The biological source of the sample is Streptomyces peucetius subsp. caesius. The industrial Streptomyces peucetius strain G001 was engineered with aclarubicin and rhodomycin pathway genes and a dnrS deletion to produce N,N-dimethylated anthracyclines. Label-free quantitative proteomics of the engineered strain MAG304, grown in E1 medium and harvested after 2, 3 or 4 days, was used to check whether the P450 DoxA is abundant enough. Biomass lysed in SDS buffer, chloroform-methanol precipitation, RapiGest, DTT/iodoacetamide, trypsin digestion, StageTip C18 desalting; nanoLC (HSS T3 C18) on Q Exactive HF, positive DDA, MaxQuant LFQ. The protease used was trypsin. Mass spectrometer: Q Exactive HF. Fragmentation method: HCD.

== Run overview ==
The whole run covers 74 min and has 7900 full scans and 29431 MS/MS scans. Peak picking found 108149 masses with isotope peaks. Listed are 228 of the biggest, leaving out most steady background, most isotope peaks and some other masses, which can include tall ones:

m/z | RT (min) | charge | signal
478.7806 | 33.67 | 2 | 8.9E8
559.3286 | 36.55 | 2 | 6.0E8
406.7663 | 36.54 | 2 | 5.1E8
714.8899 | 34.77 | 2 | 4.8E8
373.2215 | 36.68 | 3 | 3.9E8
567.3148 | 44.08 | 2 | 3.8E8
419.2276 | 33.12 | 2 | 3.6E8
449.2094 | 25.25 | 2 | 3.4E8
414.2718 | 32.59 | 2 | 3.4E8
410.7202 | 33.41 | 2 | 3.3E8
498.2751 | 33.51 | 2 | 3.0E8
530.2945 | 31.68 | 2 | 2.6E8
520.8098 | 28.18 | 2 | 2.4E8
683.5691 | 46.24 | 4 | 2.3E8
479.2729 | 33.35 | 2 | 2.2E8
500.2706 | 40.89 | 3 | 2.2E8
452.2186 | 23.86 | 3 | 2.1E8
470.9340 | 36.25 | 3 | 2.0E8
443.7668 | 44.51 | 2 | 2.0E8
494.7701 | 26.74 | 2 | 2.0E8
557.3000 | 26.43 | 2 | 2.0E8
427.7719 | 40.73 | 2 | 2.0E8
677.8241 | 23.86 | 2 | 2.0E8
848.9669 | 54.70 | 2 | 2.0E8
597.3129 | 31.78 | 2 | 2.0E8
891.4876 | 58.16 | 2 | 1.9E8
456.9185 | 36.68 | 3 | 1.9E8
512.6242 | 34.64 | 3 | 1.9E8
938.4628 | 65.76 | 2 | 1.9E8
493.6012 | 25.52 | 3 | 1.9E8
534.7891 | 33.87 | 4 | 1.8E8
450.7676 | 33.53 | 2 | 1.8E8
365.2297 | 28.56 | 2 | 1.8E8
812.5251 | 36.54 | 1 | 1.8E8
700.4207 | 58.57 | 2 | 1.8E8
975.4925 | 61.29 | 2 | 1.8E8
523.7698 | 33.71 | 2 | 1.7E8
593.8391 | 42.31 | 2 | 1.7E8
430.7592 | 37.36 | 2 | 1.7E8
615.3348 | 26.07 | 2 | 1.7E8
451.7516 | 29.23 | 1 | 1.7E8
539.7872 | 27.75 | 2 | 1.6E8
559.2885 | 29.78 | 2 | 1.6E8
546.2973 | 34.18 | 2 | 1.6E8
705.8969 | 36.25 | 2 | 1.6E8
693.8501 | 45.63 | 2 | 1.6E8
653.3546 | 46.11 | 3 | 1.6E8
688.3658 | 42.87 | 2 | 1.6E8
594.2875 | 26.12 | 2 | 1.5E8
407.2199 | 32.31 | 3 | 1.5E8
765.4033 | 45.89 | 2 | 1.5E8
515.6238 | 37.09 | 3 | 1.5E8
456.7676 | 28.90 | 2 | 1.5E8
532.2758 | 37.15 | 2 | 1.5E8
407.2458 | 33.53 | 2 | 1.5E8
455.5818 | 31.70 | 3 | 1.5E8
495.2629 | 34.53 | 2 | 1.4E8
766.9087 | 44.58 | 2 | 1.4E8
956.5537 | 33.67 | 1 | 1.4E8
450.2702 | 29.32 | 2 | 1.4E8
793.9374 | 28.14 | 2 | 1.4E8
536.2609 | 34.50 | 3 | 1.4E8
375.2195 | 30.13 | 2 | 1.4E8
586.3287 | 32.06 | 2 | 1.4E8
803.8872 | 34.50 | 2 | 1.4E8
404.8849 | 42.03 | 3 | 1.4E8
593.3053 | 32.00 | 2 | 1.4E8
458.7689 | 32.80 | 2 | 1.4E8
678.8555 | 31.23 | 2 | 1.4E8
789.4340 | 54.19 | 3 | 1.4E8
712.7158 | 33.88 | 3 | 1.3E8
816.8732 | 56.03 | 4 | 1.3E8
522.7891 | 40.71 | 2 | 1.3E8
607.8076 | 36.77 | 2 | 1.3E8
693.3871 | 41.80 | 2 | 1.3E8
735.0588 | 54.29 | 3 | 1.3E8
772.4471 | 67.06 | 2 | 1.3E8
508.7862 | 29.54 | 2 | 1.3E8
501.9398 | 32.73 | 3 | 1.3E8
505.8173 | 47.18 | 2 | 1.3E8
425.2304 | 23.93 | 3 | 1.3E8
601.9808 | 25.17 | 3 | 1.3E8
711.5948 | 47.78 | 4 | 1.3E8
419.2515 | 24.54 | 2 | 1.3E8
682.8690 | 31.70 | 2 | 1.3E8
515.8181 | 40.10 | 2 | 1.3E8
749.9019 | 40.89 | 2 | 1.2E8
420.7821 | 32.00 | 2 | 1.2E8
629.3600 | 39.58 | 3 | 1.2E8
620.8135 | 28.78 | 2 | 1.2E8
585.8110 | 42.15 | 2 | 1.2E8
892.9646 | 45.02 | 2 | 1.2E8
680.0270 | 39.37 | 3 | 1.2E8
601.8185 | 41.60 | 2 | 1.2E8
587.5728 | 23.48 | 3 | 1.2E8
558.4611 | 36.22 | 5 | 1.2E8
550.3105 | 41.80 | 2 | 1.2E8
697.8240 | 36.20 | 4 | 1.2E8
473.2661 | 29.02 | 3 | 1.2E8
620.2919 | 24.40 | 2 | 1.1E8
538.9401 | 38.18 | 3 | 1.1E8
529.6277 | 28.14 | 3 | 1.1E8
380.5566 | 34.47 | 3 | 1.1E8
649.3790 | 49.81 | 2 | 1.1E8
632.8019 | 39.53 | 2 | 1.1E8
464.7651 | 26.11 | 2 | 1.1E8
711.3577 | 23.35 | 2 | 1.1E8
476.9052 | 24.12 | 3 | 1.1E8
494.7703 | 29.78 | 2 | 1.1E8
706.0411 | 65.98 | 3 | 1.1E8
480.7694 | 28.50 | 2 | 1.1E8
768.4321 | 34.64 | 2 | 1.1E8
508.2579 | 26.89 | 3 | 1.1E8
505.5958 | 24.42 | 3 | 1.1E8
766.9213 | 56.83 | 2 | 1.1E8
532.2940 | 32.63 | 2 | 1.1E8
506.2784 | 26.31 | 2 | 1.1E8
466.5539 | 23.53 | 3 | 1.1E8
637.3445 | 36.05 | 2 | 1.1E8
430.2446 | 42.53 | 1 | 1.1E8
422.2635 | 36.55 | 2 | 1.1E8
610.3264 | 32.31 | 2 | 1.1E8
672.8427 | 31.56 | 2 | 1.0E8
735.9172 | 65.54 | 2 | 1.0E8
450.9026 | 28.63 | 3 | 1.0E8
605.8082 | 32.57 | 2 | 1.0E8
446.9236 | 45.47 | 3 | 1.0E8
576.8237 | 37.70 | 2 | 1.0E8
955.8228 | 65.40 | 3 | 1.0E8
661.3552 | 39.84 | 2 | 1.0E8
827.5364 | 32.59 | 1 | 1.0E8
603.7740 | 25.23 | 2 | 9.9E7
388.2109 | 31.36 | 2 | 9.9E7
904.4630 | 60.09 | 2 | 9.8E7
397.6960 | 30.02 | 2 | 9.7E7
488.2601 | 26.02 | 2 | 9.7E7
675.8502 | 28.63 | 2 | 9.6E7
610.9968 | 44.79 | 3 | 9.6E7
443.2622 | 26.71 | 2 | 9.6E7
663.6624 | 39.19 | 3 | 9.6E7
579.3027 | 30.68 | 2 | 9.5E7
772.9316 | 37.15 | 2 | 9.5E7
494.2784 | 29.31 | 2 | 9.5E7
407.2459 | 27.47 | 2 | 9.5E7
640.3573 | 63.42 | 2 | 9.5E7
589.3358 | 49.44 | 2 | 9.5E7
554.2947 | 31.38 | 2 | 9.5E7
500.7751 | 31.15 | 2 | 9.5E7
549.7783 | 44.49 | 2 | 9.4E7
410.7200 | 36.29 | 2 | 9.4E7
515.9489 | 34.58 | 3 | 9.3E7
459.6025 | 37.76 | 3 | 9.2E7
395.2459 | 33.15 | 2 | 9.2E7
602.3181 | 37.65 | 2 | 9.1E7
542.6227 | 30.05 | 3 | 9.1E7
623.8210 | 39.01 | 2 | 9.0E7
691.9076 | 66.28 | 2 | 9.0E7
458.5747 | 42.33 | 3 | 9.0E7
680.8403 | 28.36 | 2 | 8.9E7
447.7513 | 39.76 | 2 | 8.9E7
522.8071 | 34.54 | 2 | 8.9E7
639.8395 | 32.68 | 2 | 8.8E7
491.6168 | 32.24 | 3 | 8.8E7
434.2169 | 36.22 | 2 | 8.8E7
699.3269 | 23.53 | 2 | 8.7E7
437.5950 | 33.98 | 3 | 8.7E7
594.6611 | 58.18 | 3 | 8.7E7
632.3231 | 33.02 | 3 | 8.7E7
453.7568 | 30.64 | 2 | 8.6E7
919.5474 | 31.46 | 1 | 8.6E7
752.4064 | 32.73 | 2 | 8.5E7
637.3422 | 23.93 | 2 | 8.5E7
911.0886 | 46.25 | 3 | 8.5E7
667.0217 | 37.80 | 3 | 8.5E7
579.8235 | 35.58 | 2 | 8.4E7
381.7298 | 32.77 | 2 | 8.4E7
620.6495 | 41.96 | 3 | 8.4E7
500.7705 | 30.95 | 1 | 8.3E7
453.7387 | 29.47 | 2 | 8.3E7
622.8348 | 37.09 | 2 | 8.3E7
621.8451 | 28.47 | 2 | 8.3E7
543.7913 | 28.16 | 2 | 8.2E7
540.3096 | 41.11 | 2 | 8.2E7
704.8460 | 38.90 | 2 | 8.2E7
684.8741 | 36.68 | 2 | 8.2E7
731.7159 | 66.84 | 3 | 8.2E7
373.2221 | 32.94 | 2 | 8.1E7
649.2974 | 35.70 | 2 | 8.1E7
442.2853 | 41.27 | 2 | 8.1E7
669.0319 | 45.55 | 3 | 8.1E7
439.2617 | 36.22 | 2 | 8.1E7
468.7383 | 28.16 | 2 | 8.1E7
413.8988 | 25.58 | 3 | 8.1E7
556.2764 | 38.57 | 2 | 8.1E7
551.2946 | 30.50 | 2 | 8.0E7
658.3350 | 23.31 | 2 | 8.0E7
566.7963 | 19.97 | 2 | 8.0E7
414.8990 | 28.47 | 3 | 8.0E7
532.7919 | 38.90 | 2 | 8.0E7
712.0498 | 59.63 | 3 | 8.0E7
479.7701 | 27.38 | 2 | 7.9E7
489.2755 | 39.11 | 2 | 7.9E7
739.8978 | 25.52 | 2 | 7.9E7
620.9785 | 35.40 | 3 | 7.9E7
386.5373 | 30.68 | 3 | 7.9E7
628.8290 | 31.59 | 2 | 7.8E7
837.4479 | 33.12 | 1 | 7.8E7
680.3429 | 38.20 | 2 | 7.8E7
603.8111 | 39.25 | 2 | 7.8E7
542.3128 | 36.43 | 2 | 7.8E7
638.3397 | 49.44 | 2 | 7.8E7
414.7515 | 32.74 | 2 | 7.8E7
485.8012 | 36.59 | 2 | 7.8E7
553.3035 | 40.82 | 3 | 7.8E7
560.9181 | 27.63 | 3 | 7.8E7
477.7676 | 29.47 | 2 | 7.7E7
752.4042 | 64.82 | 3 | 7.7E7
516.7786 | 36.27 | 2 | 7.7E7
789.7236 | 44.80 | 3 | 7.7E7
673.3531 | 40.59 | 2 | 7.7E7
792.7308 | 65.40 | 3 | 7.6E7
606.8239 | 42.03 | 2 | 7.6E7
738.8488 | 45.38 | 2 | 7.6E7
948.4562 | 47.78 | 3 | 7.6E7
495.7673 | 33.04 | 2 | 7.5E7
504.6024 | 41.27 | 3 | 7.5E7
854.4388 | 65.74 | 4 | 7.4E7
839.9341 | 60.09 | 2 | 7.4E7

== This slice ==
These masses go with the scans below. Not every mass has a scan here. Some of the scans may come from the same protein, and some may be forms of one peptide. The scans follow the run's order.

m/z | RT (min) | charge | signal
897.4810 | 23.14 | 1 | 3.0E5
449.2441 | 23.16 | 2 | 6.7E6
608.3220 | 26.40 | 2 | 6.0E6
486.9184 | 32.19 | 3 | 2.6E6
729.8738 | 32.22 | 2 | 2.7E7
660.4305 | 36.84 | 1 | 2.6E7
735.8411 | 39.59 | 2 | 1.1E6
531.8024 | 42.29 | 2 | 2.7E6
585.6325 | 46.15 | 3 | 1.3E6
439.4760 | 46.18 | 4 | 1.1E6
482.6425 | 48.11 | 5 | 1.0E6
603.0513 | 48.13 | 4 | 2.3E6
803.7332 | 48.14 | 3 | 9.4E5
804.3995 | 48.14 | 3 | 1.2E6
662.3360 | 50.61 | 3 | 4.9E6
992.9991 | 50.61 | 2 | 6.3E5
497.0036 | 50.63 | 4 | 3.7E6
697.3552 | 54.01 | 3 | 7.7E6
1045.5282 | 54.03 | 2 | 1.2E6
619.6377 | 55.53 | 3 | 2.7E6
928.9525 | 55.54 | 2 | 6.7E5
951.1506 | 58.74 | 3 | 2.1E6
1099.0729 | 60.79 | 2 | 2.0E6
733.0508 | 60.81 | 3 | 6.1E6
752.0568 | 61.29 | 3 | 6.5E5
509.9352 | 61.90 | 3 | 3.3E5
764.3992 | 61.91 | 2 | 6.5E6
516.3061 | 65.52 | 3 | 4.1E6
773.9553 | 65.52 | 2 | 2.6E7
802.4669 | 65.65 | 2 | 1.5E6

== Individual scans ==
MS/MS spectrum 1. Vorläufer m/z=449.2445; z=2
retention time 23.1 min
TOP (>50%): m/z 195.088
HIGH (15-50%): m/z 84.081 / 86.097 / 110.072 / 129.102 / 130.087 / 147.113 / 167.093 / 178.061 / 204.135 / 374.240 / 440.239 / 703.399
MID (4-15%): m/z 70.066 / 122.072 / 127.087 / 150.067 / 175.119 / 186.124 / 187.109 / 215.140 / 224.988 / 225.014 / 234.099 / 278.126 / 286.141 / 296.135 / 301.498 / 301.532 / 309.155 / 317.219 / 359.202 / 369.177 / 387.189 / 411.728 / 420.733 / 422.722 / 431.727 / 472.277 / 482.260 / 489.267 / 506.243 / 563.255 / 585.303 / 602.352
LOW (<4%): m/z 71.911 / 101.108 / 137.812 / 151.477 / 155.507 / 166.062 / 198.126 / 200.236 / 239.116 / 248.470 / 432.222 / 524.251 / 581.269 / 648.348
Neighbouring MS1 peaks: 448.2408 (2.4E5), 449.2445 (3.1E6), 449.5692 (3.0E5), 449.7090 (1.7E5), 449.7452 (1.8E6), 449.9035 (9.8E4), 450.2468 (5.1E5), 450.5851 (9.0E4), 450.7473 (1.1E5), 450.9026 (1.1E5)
Labelled peaks:
mz,ion
147.113,y1+
204.135,y2+
317.219,y3+
374.240,y4+
489.267,y5+
602.352,y6+
703.399,y7+
420.733,y8++
195.088,b2+
296.135,b3+
524.251,b5+
581.269,b6+
129.102,y1-H2O+
130.087,y1-NH3+
186.124,y2-H2O+
187.109,y2-NH3+
411.728,y8-H2O++
278.126,b3-H2O+
563.255,b6-H2O+
167.093,a2+
440.239,precursor-H2O++
215.140,TL internal
239.116,HT internal
286.141,LDG internal
387.189,TLDG internal
84.081,imm K-NH3
86.097,imm L/I
101.108,imm K
110.072,imm H
Candidates, best first:
- GHTLDGLGK (99%)
Source protein: Inositol-3-phosphate synthase (OGH68_18540, A0ABY6I8E6)

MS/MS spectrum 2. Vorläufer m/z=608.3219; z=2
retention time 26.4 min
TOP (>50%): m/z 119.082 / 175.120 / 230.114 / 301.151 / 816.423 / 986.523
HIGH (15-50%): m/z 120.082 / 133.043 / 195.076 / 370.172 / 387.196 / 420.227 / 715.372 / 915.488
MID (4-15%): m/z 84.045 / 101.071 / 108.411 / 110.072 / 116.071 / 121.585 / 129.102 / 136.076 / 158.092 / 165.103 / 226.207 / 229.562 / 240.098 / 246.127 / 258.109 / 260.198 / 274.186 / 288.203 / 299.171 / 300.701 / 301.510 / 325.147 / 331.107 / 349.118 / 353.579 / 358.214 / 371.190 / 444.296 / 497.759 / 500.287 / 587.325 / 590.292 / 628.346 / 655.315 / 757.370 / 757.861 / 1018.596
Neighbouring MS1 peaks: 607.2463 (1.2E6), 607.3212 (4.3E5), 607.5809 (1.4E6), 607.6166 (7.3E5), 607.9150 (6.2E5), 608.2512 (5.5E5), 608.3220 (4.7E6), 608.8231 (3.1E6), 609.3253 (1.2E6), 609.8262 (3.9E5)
Labelled peaks:
mz,ion
175.120,y1+
387.196,y3+
500.287,y4+
628.346,y5+
715.372,y6+
816.423,y7+
915.488,y8+
986.523,y9+
230.114,b2+
301.151,b3+
158.092,y1-NH3+
370.172,y3-NH3+
299.171,QAV internal
84.045,imm Q-NH3
101.071,imm Q
Candidates, best first:
- TQAVTSQIPDR (99%)
Source protein: Inositol-3-phosphate synthase (OGH68_18540, A0ABY6I8E6)

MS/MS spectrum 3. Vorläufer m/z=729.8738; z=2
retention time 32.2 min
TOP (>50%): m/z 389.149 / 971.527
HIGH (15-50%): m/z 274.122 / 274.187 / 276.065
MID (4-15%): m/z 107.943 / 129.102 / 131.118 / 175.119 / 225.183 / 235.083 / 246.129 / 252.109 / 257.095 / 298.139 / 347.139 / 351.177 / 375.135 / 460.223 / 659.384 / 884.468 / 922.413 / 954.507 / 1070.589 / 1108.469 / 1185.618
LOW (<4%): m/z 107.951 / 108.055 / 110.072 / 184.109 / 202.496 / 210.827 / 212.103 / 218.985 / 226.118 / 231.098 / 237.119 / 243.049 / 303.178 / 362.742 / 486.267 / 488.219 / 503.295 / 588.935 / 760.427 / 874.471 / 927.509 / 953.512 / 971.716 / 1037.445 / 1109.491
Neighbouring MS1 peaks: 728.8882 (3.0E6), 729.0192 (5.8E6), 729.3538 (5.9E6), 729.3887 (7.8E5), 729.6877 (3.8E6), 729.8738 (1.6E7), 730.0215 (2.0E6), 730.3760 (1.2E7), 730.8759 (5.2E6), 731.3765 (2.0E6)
Labelled peaks:
mz,ion
175.119,y1+
303.178,y2+
503.295,y4+
659.384,y6+
760.427,y7+
874.471,y8+
971.527,y9+
486.267,y9++
1070.589,y10+
1185.618,y11+
274.122,b2+
389.149,b3+
488.219,b4+
953.512,y9-H2O+
954.507,y9-NH3+
246.129,a2+
460.223,a4+
184.109,PN-CO internal
212.103,PN internal
276.065,C[+57.0215]D internal
375.135,C[+57.0215]DV internal
Candidates, best first:
- IC[+57.0215]DVPNTGVTVQR (99%)
Source protein: Inositol-3-phosphate synthase (OGH68_18540, A0ABY6I8E6)
Looks chimeric with: NHVLEQLDKADSTTDEDVR [z=3] - b2+ 252.109, y2+ 274.187, b3+ 351.177, y8+ 922.413, y9+ 1037.445, y10+ 1108.469

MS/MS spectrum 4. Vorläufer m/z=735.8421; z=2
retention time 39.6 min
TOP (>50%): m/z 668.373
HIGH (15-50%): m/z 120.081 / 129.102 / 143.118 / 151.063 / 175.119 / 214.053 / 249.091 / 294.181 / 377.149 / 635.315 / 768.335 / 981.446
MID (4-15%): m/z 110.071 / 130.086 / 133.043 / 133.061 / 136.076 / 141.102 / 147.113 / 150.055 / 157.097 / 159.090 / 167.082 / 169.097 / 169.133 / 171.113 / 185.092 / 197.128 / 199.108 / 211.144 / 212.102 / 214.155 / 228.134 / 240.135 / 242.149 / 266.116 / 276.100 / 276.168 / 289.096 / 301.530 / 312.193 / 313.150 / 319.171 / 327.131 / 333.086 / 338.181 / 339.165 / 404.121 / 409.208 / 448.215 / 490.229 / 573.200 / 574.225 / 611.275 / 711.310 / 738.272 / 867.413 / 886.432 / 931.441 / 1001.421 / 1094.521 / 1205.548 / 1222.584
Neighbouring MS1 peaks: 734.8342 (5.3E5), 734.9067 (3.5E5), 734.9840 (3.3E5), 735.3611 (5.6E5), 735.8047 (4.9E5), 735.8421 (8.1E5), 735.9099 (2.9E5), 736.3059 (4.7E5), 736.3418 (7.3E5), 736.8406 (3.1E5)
Labelled peaks:
mz,ion
147.113,y1+
294.181,y2+
409.208,y3+
711.310,y6+
768.335,y7+
981.446,y9+
1094.521,y10+
1222.584,y11+
249.091,b2+
377.149,b3+
490.229,b4+
129.102,y1-H2O+
130.086,y1-NH3+
276.168,y2-H2O+
185.092,b2-CH4SO+
313.150,b3-CH4SO+
120.081,imm F
Candidates, best first:
- TM[+15.9949]QLNVGGNMDFK (99%)
Source protein: Inositol-3-phosphate synthase (OGH68_18540, A0ABY6I8E6)

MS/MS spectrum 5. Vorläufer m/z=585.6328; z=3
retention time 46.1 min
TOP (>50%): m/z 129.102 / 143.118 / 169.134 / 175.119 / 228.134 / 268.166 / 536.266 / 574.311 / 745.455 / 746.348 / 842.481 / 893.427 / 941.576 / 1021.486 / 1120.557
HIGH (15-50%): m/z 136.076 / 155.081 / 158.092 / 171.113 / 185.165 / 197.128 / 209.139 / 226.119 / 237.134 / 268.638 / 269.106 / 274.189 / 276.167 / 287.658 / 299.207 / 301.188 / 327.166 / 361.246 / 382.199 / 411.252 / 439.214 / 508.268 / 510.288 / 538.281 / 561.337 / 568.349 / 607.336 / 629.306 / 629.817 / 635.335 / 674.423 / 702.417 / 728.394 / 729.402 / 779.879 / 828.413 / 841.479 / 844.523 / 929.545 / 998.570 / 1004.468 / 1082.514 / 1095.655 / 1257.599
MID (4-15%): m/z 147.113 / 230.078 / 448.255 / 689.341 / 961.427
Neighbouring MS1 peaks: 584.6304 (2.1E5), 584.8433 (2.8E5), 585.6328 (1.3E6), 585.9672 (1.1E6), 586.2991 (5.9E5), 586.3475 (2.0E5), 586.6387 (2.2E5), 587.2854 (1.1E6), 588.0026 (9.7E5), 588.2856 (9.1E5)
Labelled peaks:
mz,ion
175.119,y1+
274.189,y2+
411.252,y3+
574.311,y4+
287.658,y4++
689.341,y5+
746.348,y6+
893.427,y7+
1021.486,y8+
1120.557,y9+
1257.599,y10+
629.306,y10++
779.879,y13++
828.413,y14++
197.128,b2+
635.335,b6+
158.092,y1-NH3+
1004.468,y8-NH3+
169.134,a2+
607.336,a6+
155.081,PG internal
209.139,HV-CO internal
237.134,HV internal
268.166,PGL internal
269.106,MH internal
439.214,GLMH internal
536.266,PGLMH internal
136.076,imm Y
Candidates, best first:
- VPGLMHVQFGDYHVR (99%)
Source protein: Inositol-3-phosphate synthase (OGH68_18540, A0ABY6I8E6)
Looks chimeric with: AVGVLADLQGPK [z=2] - y1+ 147.113, b2+ 171.113, b3+ 228.134, y3+ 301.188, y7+ 728.394, y8+ 841.479

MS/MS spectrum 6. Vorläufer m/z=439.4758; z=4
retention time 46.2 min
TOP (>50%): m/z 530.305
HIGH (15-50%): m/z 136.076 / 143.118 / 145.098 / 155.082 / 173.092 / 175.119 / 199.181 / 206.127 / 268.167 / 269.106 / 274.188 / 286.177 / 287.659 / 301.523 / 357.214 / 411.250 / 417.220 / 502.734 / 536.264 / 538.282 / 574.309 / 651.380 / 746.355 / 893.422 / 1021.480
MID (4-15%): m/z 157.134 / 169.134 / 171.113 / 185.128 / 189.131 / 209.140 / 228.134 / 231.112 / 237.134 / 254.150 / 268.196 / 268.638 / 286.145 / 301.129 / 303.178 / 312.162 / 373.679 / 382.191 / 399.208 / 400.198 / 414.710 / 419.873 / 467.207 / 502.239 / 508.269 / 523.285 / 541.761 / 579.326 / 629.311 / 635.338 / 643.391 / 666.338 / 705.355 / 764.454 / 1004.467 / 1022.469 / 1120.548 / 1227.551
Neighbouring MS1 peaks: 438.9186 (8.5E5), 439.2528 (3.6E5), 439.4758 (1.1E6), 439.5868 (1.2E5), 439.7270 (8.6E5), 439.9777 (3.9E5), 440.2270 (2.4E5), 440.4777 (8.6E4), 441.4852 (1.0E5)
The same neutral mass as scan 5, at another charge and at about the same time. Shared peaks include scan 5's y3+, y4+, y4++, y6+, y7+, y8+, y9+ and y10++.
Labelled peaks:
mz,ion
175.119,y1+
274.188,y2+
411.250,y3+
206.127,y3++
574.309,y4+
287.659,y4++
746.355,y6+
373.679,y6++
893.422,y7+
1021.480,y8+
1120.548,y9+
629.311,y10++
419.873,y10+++
414.710,y14++++
254.150,b3+
635.338,b6+
1004.467,y8-NH3+
502.239,y8-H2O++
502.734,y8-NH3++
169.134,a2+
143.118,GL-CO internal
155.082,PG internal
171.113,GL internal
209.140,HV-CO internal
228.134,VQ internal
237.134,HV internal
268.167,PGL internal
269.106,MH internal
301.129,YH internal
382.191,LMH internal
399.208,PGLM internal
400.198,YHV internal
536.264,PGLMH internal
136.076,imm Y
Candidates, best first:
- VPGLMHVQFGDYHVR (99%)
Source protein: Inositol-3-phosphate synthase (OGH68_18540, A0ABY6I8E6)
Looks chimeric with: TALAVDTIINQR [z=3] - b2+ 173.092, b3+ 286.177, y2+ 303.178, b4+ 357.214, y3+ 417.220, y4+ 530.305, y5+ 643.391

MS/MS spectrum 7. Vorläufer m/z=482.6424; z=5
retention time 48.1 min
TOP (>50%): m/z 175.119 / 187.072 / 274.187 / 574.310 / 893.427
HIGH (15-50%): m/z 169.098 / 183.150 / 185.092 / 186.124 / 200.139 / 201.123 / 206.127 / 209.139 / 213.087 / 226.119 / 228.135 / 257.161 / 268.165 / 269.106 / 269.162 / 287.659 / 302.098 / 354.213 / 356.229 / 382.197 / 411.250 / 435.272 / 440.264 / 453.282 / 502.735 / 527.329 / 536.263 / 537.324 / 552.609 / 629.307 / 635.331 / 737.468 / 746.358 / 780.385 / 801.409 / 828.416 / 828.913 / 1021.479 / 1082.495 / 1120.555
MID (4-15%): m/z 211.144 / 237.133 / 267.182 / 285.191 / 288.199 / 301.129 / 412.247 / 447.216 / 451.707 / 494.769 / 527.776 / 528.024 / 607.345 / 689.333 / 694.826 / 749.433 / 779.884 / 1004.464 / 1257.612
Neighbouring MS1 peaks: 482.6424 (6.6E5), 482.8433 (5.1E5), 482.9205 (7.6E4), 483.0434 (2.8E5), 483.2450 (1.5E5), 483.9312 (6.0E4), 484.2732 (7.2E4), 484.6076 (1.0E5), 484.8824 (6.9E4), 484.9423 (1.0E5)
Relative to scan 5, the neutral mass is about 654.30 Da heavier. The peaks in common include that scan's y6+, y7+, y8+, y9+, y10+, y10++, y13++ and y14++.
Labelled peaks:
mz,ion
175.119,y1+
274.187,y2+
411.250,y3+
206.127,y3++
574.310,y4+
287.659,y4++
689.333,y5+
746.358,y6+
893.427,y7+
447.216,y7++
1021.479,y8+
1120.555,y9+
1257.612,y10+
629.307,y10++
694.826,y11++
779.884,y13++
828.416,y14++
552.609,y14+++
187.072,b2+
302.098,b3+
257.161,y2-NH3+
1004.464,y8-NH3+
502.735,y8-NH3++
169.098,PA internal
185.092,DP-CO internal
186.124,GK internal
200.139,VQ-CO internal
209.139,HV-CO internal
213.087,DP internal
226.119,PAG internal
228.135,VQ internal
237.133,HV internal
268.165,PGL internal
269.106,MH internal
285.191,GKV internal
301.129,YH internal
354.213,PAGK internal
356.229,AGKV internal
453.282,PAGKV internal
536.263,PGLMH internal
635.331,PGLMHV internal
780.385,y13++ isotope
828.913,y14++ isotope
Candidates, best first:
- DADPAGKVPGLMHVQFGDYHVR (99%)
Source protein: Inositol-3-phosphate synthase (OGH68_18540, A0ABY6I8E6)

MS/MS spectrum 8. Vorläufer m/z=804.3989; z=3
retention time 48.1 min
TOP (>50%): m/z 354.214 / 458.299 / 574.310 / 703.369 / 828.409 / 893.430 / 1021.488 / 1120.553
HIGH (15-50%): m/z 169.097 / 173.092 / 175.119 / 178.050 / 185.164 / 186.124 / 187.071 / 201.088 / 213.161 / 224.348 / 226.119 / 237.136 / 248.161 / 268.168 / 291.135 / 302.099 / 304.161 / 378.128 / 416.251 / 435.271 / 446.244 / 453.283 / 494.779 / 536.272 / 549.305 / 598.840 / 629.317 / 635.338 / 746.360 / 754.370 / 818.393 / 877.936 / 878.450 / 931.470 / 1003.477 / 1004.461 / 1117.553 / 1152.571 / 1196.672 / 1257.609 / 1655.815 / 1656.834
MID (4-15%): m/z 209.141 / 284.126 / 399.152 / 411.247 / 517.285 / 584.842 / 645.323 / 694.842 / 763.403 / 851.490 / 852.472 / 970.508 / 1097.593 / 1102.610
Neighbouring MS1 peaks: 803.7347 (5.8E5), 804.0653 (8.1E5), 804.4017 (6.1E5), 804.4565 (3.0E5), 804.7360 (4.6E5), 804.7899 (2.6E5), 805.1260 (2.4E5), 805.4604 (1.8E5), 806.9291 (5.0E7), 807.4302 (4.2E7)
Labelled peaks:
mz,ion
175.119,y1+
411.247,y3+
574.310,y4+
746.360,y6+
893.430,y7+
1021.488,y8+
1120.553,y9+
1257.609,y10+
629.317,y10++
1655.815,y14+
828.409,y14++
877.936,y15++
970.508,y17++
703.369,y19+++
187.071,b2+
302.099,b3+
399.152,b4+
754.370,b8+
1152.571,b12+
645.323,b13++
1003.477,y8-H2O+
1004.461,y8-NH3+
169.097,PA internal
186.124,GK internal
209.141,HV-CO internal
226.119,PAG internal
237.136,HV internal
268.168,PGL internal
284.126,ADP internal
354.214,PAGK internal
453.283,PAGKV internal
635.338,PGLMHV internal
Candidates, best first:
- DADPAGKVPGLMHVQFGDYHVR via the M+2 peak (99%)
Source protein: Inositol-3-phosphate synthase (OGH68_18540, A0ABY6I8E6)

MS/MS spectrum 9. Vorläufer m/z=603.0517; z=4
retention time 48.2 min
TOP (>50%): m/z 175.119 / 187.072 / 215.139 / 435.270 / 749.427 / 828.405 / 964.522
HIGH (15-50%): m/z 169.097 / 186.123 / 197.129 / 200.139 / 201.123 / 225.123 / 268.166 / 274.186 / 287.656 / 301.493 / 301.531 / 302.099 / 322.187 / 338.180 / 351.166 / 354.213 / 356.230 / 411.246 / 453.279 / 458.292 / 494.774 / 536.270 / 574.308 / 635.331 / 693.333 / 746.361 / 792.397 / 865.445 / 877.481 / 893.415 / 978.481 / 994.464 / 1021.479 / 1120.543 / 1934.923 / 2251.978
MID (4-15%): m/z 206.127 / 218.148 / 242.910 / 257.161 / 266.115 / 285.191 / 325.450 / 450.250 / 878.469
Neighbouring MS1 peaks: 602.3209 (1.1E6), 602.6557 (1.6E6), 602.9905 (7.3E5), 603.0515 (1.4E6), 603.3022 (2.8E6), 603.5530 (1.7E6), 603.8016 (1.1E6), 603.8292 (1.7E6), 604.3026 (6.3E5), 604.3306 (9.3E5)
Same neutral mass as scan 7, at another charge and at about the same time. Shared peaks include that scan's y3++, y4+, y4++, y6+, y7+, y8+, y9+ and y14++.
Labelled peaks:
mz,ion
175.119,y1+
274.186,y2+
411.246,y3+
206.127,y3++
574.308,y4+
287.656,y4++
746.361,y6+
893.415,y7+
1021.479,y8+
1120.543,y9+
828.405,y14++
187.072,b2+
302.099,b3+
257.161,y2-NH3+
268.166,PGL internal
285.191,GKV internal
354.213,PAGK internal
356.230,AGKV internal
453.279,PAGKV internal
635.331,PGLMHV internal
Candidates, best first:
- DADPAGKVPGLMHVQFGDYHVR (99%)
Source protein: Inositol-3-phosphate synthase (OGH68_18540, A0ABY6I8E6)
Looks chimeric with: ELSGASNILFR [z=2] - y2+ 322.187, y3+ 435.270, y6+ 749.427, y8+ 877.481, y9+ 964.522

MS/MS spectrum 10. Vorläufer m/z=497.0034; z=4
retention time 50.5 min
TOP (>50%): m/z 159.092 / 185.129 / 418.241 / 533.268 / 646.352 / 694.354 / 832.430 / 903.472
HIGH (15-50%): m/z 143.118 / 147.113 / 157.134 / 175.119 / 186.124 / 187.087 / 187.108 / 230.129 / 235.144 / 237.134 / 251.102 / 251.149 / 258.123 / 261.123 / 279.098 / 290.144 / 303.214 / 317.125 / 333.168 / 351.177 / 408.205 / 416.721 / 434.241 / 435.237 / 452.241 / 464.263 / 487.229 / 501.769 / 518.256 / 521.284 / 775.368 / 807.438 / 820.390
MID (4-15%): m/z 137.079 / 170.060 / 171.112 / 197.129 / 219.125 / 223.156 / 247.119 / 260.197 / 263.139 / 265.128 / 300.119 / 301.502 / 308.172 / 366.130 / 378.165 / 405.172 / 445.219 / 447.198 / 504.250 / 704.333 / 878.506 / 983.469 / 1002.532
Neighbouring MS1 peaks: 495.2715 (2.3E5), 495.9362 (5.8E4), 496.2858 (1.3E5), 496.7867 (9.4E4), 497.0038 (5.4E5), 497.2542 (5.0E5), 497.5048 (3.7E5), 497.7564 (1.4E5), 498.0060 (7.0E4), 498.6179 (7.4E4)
Labelled peaks:
mz,ion
147.113,y1+
303.214,y2+
418.241,y3+
533.268,y4+
646.352,y5+
832.430,y6+
416.721,y6++
903.472,y7+
452.241,y7++
1002.532,y8+
501.769,y8++
351.177,b3+
464.263,b4+
521.284,b5+
820.390,b8+
983.469,b9+
408.205,y6-NH3++
333.168,b3-H2O+
504.250,b5-NH3+
775.368,b14-H2O++
186.124,a2+
143.118,IG-CO internal
171.112,IG internal
223.156,HI-CO internal
230.129,AW-CO internal
235.144,YV-CO internal
237.134,VH internal
251.102,DY-CO internal
251.149,HI internal
258.123,AW internal
263.139,YV internal
279.098,DY internal
300.119,PSD internal
308.172,HIG internal
366.130,SDY internal
378.165,DYV internal
159.092,imm W
Candidates, best first:
- NVHIGPSDYVAWLDDRK (99%)
Source protein: Inositol-3-phosphate synthase (OGH68_18540, A0ABY6I8E6)

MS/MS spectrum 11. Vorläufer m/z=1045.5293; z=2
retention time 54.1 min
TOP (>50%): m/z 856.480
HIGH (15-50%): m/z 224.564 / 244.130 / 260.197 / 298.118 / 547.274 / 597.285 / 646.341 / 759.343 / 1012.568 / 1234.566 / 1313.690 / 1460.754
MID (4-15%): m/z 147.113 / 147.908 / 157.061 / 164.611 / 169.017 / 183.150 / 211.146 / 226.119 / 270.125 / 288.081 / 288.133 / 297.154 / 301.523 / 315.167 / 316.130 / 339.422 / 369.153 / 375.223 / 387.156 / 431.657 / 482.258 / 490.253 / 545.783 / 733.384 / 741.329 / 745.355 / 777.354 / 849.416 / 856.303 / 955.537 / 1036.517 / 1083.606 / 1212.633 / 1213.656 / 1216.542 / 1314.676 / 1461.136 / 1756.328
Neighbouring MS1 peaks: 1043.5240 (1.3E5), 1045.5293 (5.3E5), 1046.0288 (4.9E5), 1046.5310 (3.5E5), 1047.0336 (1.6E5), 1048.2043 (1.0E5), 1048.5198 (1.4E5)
Labelled peaks:
mz,ion
147.113,y1+
260.197,y2+
375.223,y3+
490.253,y4+
547.274,y5+
646.341,y6+
856.480,y8+
955.537,y9+
1012.568,y10+
1083.606,y11+
1212.633,y12+
1313.690,y13+
1460.754,y14+
316.130,b2+
777.354,b6+
1234.566,b11+
298.118,b2-H2O+
369.153,b3-H2O+
759.343,b6-H2O+
1216.542,b11-H2O+
849.416,b16-H2O++
288.133,a2+
1036.517,precursor-H2O++
183.150,PI-CO internal
211.146,PI internal
244.130,DK internal
288.081,GDD internal
315.167,ADK internal
482.258,PIVGD internal
597.285,PIVGDD internal
Candidates, best first:
- EWADKFTEAGVPIVGDDIK (99%)
Source protein: Inositol-3-phosphate synthase (OGH68_18540, A0ABY6I8E6)

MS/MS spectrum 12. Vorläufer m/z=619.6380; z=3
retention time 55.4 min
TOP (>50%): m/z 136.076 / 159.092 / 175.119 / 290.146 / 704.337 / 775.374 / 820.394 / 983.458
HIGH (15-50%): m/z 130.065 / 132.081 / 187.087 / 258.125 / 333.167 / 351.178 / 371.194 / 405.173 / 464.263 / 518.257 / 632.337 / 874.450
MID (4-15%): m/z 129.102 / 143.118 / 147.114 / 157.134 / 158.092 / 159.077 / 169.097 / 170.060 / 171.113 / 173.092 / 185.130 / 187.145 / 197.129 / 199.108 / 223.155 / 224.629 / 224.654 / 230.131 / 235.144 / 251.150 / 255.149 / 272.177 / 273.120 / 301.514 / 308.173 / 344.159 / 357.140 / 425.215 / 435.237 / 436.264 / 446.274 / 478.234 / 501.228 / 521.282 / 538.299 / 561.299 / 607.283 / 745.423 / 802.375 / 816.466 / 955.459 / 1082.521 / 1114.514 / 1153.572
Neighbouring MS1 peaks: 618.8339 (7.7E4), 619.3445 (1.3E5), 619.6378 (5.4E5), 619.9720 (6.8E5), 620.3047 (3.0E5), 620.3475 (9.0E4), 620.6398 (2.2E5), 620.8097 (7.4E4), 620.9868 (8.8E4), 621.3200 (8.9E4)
Compared with scan 10, this peptide measures about 128.09 Da lighter. Recurring here: that scan's b3+, b4+, b5+, b8+ and b9+. Shifted by that mass: that scan's y2+ to 175.119 (y1+ here), y3+ to 290.146 (y2+ here), y4+ to 405.173 (y3+ here), y5+ to 518.257 (y4+ here), y6+ to 704.337 (y5+ here).
Labelled peaks:
mz,ion
175.119,y1+
290.146,y2+
405.173,y3+
518.257,y4+
704.337,y5+
775.374,y6+
874.450,y7+
351.178,b3+
464.263,b4+
521.282,b5+
820.394,b8+
983.458,b9+
1082.521,b10+
1153.572,b11+
158.092,y1-NH3+
273.120,y2-NH3+
501.228,y4-NH3+
344.159,y5-NH3++
333.167,b3-H2O+
436.264,a4+
955.459,a9+
143.118,IG-CO internal
171.113,IG internal
223.155,HI-CO internal
230.131,AW-CO internal
251.150,HI internal
258.125,AW internal
308.173,HIG internal
357.140,GPSD internal
136.076,imm Y
159.092,imm W
Candidates, best first:
- NVHIGPSDYVAWLDDR (99%)
Source protein: Inositol-3-phosphate synthase (OGH68_18540, A0ABY6I8E6)

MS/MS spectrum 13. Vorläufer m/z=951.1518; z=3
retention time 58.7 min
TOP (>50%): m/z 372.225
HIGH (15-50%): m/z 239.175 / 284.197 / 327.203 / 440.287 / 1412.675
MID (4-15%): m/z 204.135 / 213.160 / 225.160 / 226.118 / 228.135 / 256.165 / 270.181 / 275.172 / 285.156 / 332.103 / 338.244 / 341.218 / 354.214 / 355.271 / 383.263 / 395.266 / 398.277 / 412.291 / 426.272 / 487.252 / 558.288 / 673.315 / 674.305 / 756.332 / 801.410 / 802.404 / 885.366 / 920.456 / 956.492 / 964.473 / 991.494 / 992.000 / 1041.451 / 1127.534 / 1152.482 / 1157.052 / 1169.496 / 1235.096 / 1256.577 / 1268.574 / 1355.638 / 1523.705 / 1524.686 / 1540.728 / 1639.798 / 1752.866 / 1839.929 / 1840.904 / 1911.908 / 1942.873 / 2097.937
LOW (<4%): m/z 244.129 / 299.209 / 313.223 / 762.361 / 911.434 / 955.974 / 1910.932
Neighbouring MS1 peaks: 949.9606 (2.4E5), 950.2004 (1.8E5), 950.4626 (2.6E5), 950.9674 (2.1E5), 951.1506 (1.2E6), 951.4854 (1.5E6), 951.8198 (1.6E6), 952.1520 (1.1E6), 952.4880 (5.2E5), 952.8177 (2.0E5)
Labelled peaks:
mz,ion
204.135,y2+
275.172,y3+
372.225,y4+
487.252,y5+
244.129,y5++
558.288,y6+
673.315,y7+
801.410,y8+
964.473,y9+
1127.534,y10+
1256.577,y11+
1355.638,y12+
1412.675,y13+
1540.728,y14+
1639.798,y15+
1752.866,y16+
1839.929,y17+
920.456,y17++
1910.932,y18+
955.974,y18++
991.494,y19++
1157.052,y22++
1235.096,y24++
284.197,b3+
383.263,b4+
440.287,b5+
354.214,y4-H2O+
1523.705,y14-NH3+
762.361,y14-NH3++
355.271,a4+
412.291,a5+
213.160,IV internal
226.118,PAG internal
228.135,VQ internal
256.165,VGV internal
270.181,IVG internal
285.156,VQG internal
332.103,GNC[+57.0215] internal
341.218,LVQ internal
992.000,y19++ isotope
Candidates, best first:
- VAIVGVGNC[+57.0215]AASLVQGVEYYKDADPAGK (99%)
Source protein: Inositol-3-phosphate synthase (OGH68_18540, A0ABY6I8E6)

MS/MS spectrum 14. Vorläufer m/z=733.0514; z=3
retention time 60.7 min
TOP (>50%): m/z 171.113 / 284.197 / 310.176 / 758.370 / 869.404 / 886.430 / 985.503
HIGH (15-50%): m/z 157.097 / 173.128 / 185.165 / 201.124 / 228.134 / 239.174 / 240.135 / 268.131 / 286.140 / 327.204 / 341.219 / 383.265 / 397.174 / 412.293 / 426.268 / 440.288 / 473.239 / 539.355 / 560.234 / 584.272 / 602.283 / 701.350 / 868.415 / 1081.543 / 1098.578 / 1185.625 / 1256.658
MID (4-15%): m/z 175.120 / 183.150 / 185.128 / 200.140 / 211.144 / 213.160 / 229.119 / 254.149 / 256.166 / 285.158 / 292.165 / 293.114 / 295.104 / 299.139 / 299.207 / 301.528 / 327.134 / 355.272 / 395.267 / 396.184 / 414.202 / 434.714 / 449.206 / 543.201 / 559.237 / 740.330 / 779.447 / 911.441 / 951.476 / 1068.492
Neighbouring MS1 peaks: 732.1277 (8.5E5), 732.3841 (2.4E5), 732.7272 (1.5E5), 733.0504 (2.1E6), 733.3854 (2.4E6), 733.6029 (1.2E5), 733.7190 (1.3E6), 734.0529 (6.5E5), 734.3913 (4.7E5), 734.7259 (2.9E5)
Relative to scan 13, this peptide measures about 654.30 Da lighter. Shared peaks include that scan's b3+, b4+ and b5+. Moved by the same mass: that scan's y9+ to 310.176 (y2+ here), y10+ to 473.239 (y3+ here), y11+ to 602.283 (y4+ here), y12+ to 701.350 (y5+ here), y13+ to 758.370 (y6+ here).
Labelled peaks:
mz,ion
310.176,y2+
473.239,y3+
602.283,y4+
701.350,y5+
758.370,y6+
886.430,y7+
985.503,y8+
1098.578,y9+
1185.625,y10+
1256.658,y11+
171.113,b2+
284.197,b3+
383.265,b4+
440.288,b5+
539.355,b6+
292.165,y2-H2O+
584.272,y4-H2O+
868.415,y7-H2O+
869.404,y7-NH3+
434.714,y7-H2O++
1081.543,b12-H2O+
355.272,a4+
412.293,a5+
157.097,VG internal
173.128,SL-CO internal
185.128,AI internal
185.165,IV-CO internal
200.140,VQ-CO internal
201.124,SL internal
213.160,IV internal
228.134,VQ internal
229.119,VE internal
256.166,VGV internal
268.131,GVE-H2O internal
285.158,VQG internal
286.140,GVE internal
293.114,EY internal
299.139,YY-CO internal
327.134,YY internal
341.219,LVQ internal
449.206,GVEY internal
Candidates, best first:
- VAIVGVGNC[+57.0215]AASLVQGVEYYK (99%)
Source protein: Inositol-3-phosphate synthase (OGH68_18540, A0ABY6I8E6)

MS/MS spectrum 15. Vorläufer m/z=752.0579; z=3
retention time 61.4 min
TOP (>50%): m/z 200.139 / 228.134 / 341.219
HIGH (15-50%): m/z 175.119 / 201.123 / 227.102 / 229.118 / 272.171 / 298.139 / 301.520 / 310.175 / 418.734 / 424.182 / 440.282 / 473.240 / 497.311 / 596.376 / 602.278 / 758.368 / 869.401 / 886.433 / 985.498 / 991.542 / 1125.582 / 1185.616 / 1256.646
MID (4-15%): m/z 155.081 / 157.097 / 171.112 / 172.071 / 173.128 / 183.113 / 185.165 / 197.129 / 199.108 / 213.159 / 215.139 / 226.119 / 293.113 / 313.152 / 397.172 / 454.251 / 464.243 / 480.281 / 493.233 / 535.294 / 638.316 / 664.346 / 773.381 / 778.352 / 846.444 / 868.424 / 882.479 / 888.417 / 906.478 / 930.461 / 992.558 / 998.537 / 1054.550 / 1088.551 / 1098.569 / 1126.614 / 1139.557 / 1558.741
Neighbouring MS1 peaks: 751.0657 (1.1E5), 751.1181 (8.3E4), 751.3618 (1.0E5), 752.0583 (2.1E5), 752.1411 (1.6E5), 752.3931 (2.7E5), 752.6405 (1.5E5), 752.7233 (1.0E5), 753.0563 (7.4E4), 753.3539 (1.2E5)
Relative to scan 14, the neutral mass is about 57.02 Da heavier. Shared peaks include scan 14's y3+, y4+, y6+, y7+, y8+, y9+, y10+ and y11+. Shifted by that mass: that scan's b2+ to 228.134, b3+ to 341.219, b4+ to 440.282, b5+ to 497.311, b6+ to 596.376.
Labelled peaks:
mz,ion
310.175,y2+
473.240,y3+
602.278,y4+
758.368,y6+
886.433,y7+
985.498,y8+
1098.569,y9+
1185.616,y10+
1256.646,y11+
664.346,y12++
157.097,b1+
228.134,b2+
341.219,b3+
440.282,b4+
497.311,b5+
596.376,b6+
868.424,y7-H2O+
869.401,y7-NH3+
1139.557,b12-NH3+
200.139,a2+
172.071,GN internal
173.128,SL-CO internal
183.113,SL-H2O internal
185.165,IV-CO internal
201.123,SL internal
213.159,IV internal
229.118,VE internal
293.113,EY internal
Candidates, best first:
- [+57.0215]-VAIVGVGNC[+57.0215]AASLVQGVEYYK (90%)
Source protein: Inositol-3-phosphate synthase (OGH68_18540, A0ABY6I8E6)

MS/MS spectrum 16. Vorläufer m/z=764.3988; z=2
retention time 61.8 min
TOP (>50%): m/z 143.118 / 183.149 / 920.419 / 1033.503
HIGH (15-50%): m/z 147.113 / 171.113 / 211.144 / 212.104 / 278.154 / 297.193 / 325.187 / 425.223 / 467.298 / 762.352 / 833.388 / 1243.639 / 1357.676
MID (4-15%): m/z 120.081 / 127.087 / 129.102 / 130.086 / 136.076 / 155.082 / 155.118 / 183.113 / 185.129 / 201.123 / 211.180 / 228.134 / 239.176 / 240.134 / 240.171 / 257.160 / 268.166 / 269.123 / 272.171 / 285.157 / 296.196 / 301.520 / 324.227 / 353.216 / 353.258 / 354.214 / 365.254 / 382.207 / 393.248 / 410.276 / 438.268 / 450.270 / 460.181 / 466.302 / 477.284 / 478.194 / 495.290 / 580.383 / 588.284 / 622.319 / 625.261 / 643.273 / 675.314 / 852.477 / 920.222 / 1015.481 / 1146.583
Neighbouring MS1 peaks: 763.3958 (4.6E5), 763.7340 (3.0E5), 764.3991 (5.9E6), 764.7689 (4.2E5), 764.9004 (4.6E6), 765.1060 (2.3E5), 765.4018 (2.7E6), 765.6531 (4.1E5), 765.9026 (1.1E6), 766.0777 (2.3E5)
Labelled peaks:
mz,ion
147.113,y1+
278.154,y2+
425.223,y3+
588.284,y4+
675.314,y5+
762.352,y6+
833.388,y7+
920.419,y8+
1033.503,y9+
1146.583,y10+
1243.639,y11+
622.319,y11++
1357.676,y13+
171.113,b2+
228.134,b3+
285.157,b4+
382.207,b5+
495.290,b6+
129.102,y1-H2O+
130.086,y1-NH3+
1015.481,y9-H2O+
477.284,b6-H2O+
143.118,a2+
257.160,a4+
354.214,a5+
467.298,a6+
127.087,GP-CO internal
155.082,GP internal
183.113,LS-H2O internal
183.149,PI-CO internal
201.123,LS internal
211.144,PI internal
212.104,GGP internal
268.166,GPI internal
324.227,PIL internal
325.187,IGGP internal
120.081,imm F
136.076,imm Y
Candidates, best first:
- GIGGPILSASSYFMK (99%)
Source protein: Inositol-3-phosphate synthase (OGH68_18540, A0ABY6I8E6)

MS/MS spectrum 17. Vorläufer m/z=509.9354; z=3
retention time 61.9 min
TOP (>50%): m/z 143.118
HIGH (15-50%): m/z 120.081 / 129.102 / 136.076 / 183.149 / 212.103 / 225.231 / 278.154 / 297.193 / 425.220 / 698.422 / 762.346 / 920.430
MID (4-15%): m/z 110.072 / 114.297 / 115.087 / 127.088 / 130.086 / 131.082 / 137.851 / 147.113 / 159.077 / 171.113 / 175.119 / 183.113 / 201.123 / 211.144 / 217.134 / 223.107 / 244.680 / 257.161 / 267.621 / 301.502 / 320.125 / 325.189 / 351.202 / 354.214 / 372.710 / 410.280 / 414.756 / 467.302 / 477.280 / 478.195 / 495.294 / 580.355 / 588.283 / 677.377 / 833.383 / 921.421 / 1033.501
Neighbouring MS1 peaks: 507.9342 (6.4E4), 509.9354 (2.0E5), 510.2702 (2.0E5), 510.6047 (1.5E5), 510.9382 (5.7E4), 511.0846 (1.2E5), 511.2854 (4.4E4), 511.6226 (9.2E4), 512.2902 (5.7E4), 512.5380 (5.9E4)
Same neutral mass as scan 16, at another charge and at about the same time. Recurring here: scan 16's y1+, y2+, y3+, y4+, y6+, y7+, y8+ and y9+.
Labelled peaks:
mz,ion
147.113,y1+
278.154,y2+
425.220,y3+
588.283,y4+
762.346,y6+
833.383,y7+
920.430,y8+
1033.501,y9+
171.113,b2+
495.294,b6+
129.102,y1-H2O+
130.086,y1-NH3+
477.280,b6-H2O+
143.118,a2+
131.082,SA-CO internal
159.077,SA internal
183.113,LS-H2O internal
183.149,PI-CO internal
201.123,LS internal
211.144,PI internal
212.103,GGP internal
325.189,IGGP internal
120.081,imm F
136.076,imm Y
Candidates, best first:
- GIGGPILSASSYFMK (99%)
Source protein: Inositol-3-phosphate synthase (OGH68_18540, A0ABY6I8E6)

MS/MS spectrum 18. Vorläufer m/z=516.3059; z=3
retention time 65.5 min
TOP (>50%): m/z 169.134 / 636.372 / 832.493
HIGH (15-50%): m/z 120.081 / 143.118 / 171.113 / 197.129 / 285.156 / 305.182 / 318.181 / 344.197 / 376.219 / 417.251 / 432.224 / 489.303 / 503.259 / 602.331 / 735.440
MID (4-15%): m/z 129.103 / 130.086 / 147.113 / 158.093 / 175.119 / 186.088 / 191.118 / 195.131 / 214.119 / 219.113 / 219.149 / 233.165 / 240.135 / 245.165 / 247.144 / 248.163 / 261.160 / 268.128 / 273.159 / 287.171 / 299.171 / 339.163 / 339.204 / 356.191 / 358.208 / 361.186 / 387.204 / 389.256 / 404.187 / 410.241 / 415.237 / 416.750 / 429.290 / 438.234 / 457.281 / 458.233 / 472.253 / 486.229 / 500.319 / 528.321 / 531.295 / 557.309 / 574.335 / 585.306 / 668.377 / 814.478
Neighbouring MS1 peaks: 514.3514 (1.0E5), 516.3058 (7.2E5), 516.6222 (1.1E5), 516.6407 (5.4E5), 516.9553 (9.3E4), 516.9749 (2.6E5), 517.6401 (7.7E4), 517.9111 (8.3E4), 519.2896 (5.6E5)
Labelled peaks:
mz,ion
147.113,y1+
248.163,y2+
305.182,y3+
376.219,y4+
489.303,y5+
636.372,y6+
735.440,y7+
832.493,y8+
416.750,y8++
171.113,b2+
318.181,b3+
417.251,b4+
531.295,b5+
602.331,b6+
129.103,y1-H2O+
130.086,y1-NH3+
287.171,y3-H2O+
358.208,y4-H2O+
814.478,y8-H2O+
585.306,b6-NH3+
143.118,a2+
389.256,a4+
574.335,a6+
158.093,NA-CO internal
169.134,PV-CO internal
186.088,NA internal
191.118,AF-CO internal
197.129,PV internal
214.119,VN internal
219.113,AF internal
219.149,FV-CO internal
233.165,FI-CO internal
247.144,FV internal
261.160,FI internal
285.156,VNA internal
299.171,NAL internal
344.197,PVF internal
361.186,FVN internal
432.224,AFVN internal
457.281,LPVF internal
528.321,PVFIA internal
120.081,imm F
Candidates, best first:
- VAFVNALPVFIAGTK (99%)
Source protein: Inositol-3-phosphate synthase (OGH68_18540, A0ABY6I8E6)

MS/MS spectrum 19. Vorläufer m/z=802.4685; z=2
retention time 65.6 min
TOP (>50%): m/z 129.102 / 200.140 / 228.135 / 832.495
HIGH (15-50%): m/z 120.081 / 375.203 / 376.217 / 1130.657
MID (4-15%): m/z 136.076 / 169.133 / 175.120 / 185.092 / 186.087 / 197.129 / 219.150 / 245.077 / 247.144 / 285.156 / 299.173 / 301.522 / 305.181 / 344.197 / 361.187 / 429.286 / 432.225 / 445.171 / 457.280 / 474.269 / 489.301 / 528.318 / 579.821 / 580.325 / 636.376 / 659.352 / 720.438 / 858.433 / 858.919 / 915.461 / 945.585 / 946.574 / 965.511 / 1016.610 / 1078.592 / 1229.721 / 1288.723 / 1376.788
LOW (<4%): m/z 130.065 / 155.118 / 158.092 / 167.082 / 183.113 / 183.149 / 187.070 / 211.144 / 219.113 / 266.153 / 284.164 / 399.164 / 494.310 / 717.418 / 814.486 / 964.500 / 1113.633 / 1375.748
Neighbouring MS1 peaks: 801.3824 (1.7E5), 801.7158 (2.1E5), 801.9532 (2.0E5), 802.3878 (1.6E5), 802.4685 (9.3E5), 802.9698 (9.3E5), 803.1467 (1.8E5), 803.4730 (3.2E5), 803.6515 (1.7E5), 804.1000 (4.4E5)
Against scan 18, this peptide measures about 57.03 Da heavier. Recurring here: that scan's y3+, y4+, y5+, y6+ and y8+. Shifted by that mass: scan 18's b2+ to 228.135, b3+ to 375.203, b4+ to 474.269, b6+ to 659.352.
Labelled peaks:
mz,ion
305.181,y3+
376.217,y4+
489.301,y5+
636.376,y6+
832.495,y8+
945.585,y9+
1016.610,y10+
1130.657,y11+
1229.721,y12+
1376.788,y13+
228.135,b2+
375.203,b3+
474.269,b4+
659.352,b6+
717.418,y7-H2O+
814.486,y8-H2O+
1113.633,y11-NH3+
129.102,a1+
200.140,a2+
158.092,NA-CO internal
169.133,PV-CO internal
183.149,LP-CO internal
186.087,NA internal
197.129,PV internal
211.144,LP internal
219.113,AF internal
219.150,FV-CO internal
247.144,FV internal
285.156,VNA internal
299.173,NAL internal
344.197,PVF internal
361.187,FVN internal
432.225,AFVN internal
457.280,LPVF internal
528.318,PVFIA internal
120.081,imm F
Candidates, best first:
- [+57.0215]-VAFVNALPVFIAGTK (75%)
Source protein: Inositol-3-phosphate synthase (OGH68_18540, A0ABY6I8E6), if the peptide is right

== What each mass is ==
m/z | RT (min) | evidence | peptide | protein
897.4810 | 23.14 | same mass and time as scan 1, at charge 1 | GHTLDGLGK | Inositol-3-phosphate synthase (A0ABY6I8E6)
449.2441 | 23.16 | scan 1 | GHTLDGLGK | Inositol-3-phosphate synthase (A0ABY6I8E6)
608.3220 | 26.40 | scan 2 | TQAVTSQIPDR | Inositol-3-phosphate synthase (A0ABY6I8E6)
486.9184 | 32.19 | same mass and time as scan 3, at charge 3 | IC[+57.0215]DVPNTGVTVQR | Inositol-3-phosphate synthase (A0ABY6I8E6)
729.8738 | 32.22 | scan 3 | IC[+57.0215]DVPNTGVTVQR | Inositol-3-phosphate synthase (A0ABY6I8E6)
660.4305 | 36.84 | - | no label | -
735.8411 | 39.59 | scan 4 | TM[+15.9949]QLNVGGNMDFK | Inositol-3-phosphate synthase (A0ABY6I8E6)
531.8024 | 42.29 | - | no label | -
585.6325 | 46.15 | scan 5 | VPGLMHVQFGDYHVR | Inositol-3-phosphate synthase (A0ABY6I8E6)
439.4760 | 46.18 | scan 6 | VPGLMHVQFGDYHVR | Inositol-3-phosphate synthase (A0ABY6I8E6)
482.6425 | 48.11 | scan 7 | DADPAGKVPGLMHVQFGDYHVR | Inositol-3-phosphate synthase (A0ABY6I8E6)
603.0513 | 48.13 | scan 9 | DADPAGKVPGLMHVQFGDYHVR | Inositol-3-phosphate synthase (A0ABY6I8E6)
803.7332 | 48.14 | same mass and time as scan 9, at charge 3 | DADPAGKVPGLMHVQFGDYHVR | Inositol-3-phosphate synthase (A0ABY6I8E6)
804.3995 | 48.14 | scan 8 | DADPAGKVPGLMHVQFGDYHVR via the M+2 peak | Inositol-3-phosphate synthase (A0ABY6I8E6)
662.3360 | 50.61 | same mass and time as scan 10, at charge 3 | NVHIGPSDYVAWLDDRK | Inositol-3-phosphate synthase (A0ABY6I8E6)
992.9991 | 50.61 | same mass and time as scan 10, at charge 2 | NVHIGPSDYVAWLDDRK | Inositol-3-phosphate synthase (A0ABY6I8E6)
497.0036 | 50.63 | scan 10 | NVHIGPSDYVAWLDDRK | Inositol-3-phosphate synthase (A0ABY6I8E6)
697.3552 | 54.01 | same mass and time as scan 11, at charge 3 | EWADKFTEAGVPIVGDDIK | Inositol-3-phosphate synthase (A0ABY6I8E6)
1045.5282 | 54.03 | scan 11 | EWADKFTEAGVPIVGDDIK | Inositol-3-phosphate synthase (A0ABY6I8E6)
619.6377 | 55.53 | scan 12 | NVHIGPSDYVAWLDDR | Inositol-3-phosphate synthase (A0ABY6I8E6)
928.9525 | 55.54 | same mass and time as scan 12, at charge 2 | NVHIGPSDYVAWLDDR | Inositol-3-phosphate synthase (A0ABY6I8E6)
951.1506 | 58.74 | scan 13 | VAIVGVGNC[+57.0215]AASLVQGVEYYKDADPAGK | Inositol-3-phosphate synthase (A0ABY6I8E6)
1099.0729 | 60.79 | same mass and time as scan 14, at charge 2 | VAIVGVGNC[+57.0215]AASLVQGVEYYK | Inositol-3-phosphate synthase (A0ABY6I8E6)
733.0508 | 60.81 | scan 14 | VAIVGVGNC[+57.0215]AASLVQGVEYYK | Inositol-3-phosphate synthase (A0ABY6I8E6)
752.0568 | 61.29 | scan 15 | [+57.0215]-VAIVGVGNC[+57.0215]AASLVQGVEYYK | Inositol-3-phosphate synthase (A0ABY6I8E6)
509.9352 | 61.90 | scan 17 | GIGGPILSASSYFMK | Inositol-3-phosphate synthase (A0ABY6I8E6)
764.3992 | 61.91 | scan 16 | GIGGPILSASSYFMK | Inositol-3-phosphate synthase (A0ABY6I8E6)
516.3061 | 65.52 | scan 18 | VAFVNALPVFIAGTK | Inositol-3-phosphate synthase (A0ABY6I8E6)
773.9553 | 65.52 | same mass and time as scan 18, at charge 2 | VAFVNALPVFIAGTK | Inositol-3-phosphate synthase (A0ABY6I8E6)
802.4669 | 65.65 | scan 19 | [+57.0215]-VAFVNALPVFIAGTK (uncertain) | Inositol-3-phosphate synthase (A0ABY6I8E6), if the peptide is right

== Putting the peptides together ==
- Scans 1, 2, 3, 4, 5, 6, 7, 8, 9, 10, 11, 12, 13, 14, 15, 16, 17 and 18: 13 peptides of Inositol-3-phosphate synthase (OGH68_18540, A0ABY6I8E6). These scans cover residues 6-48, 81-102, 154-187, 213-225, 241-251, 257-273 and 321-335 of its 360 residues. Scan 19 may belong here too.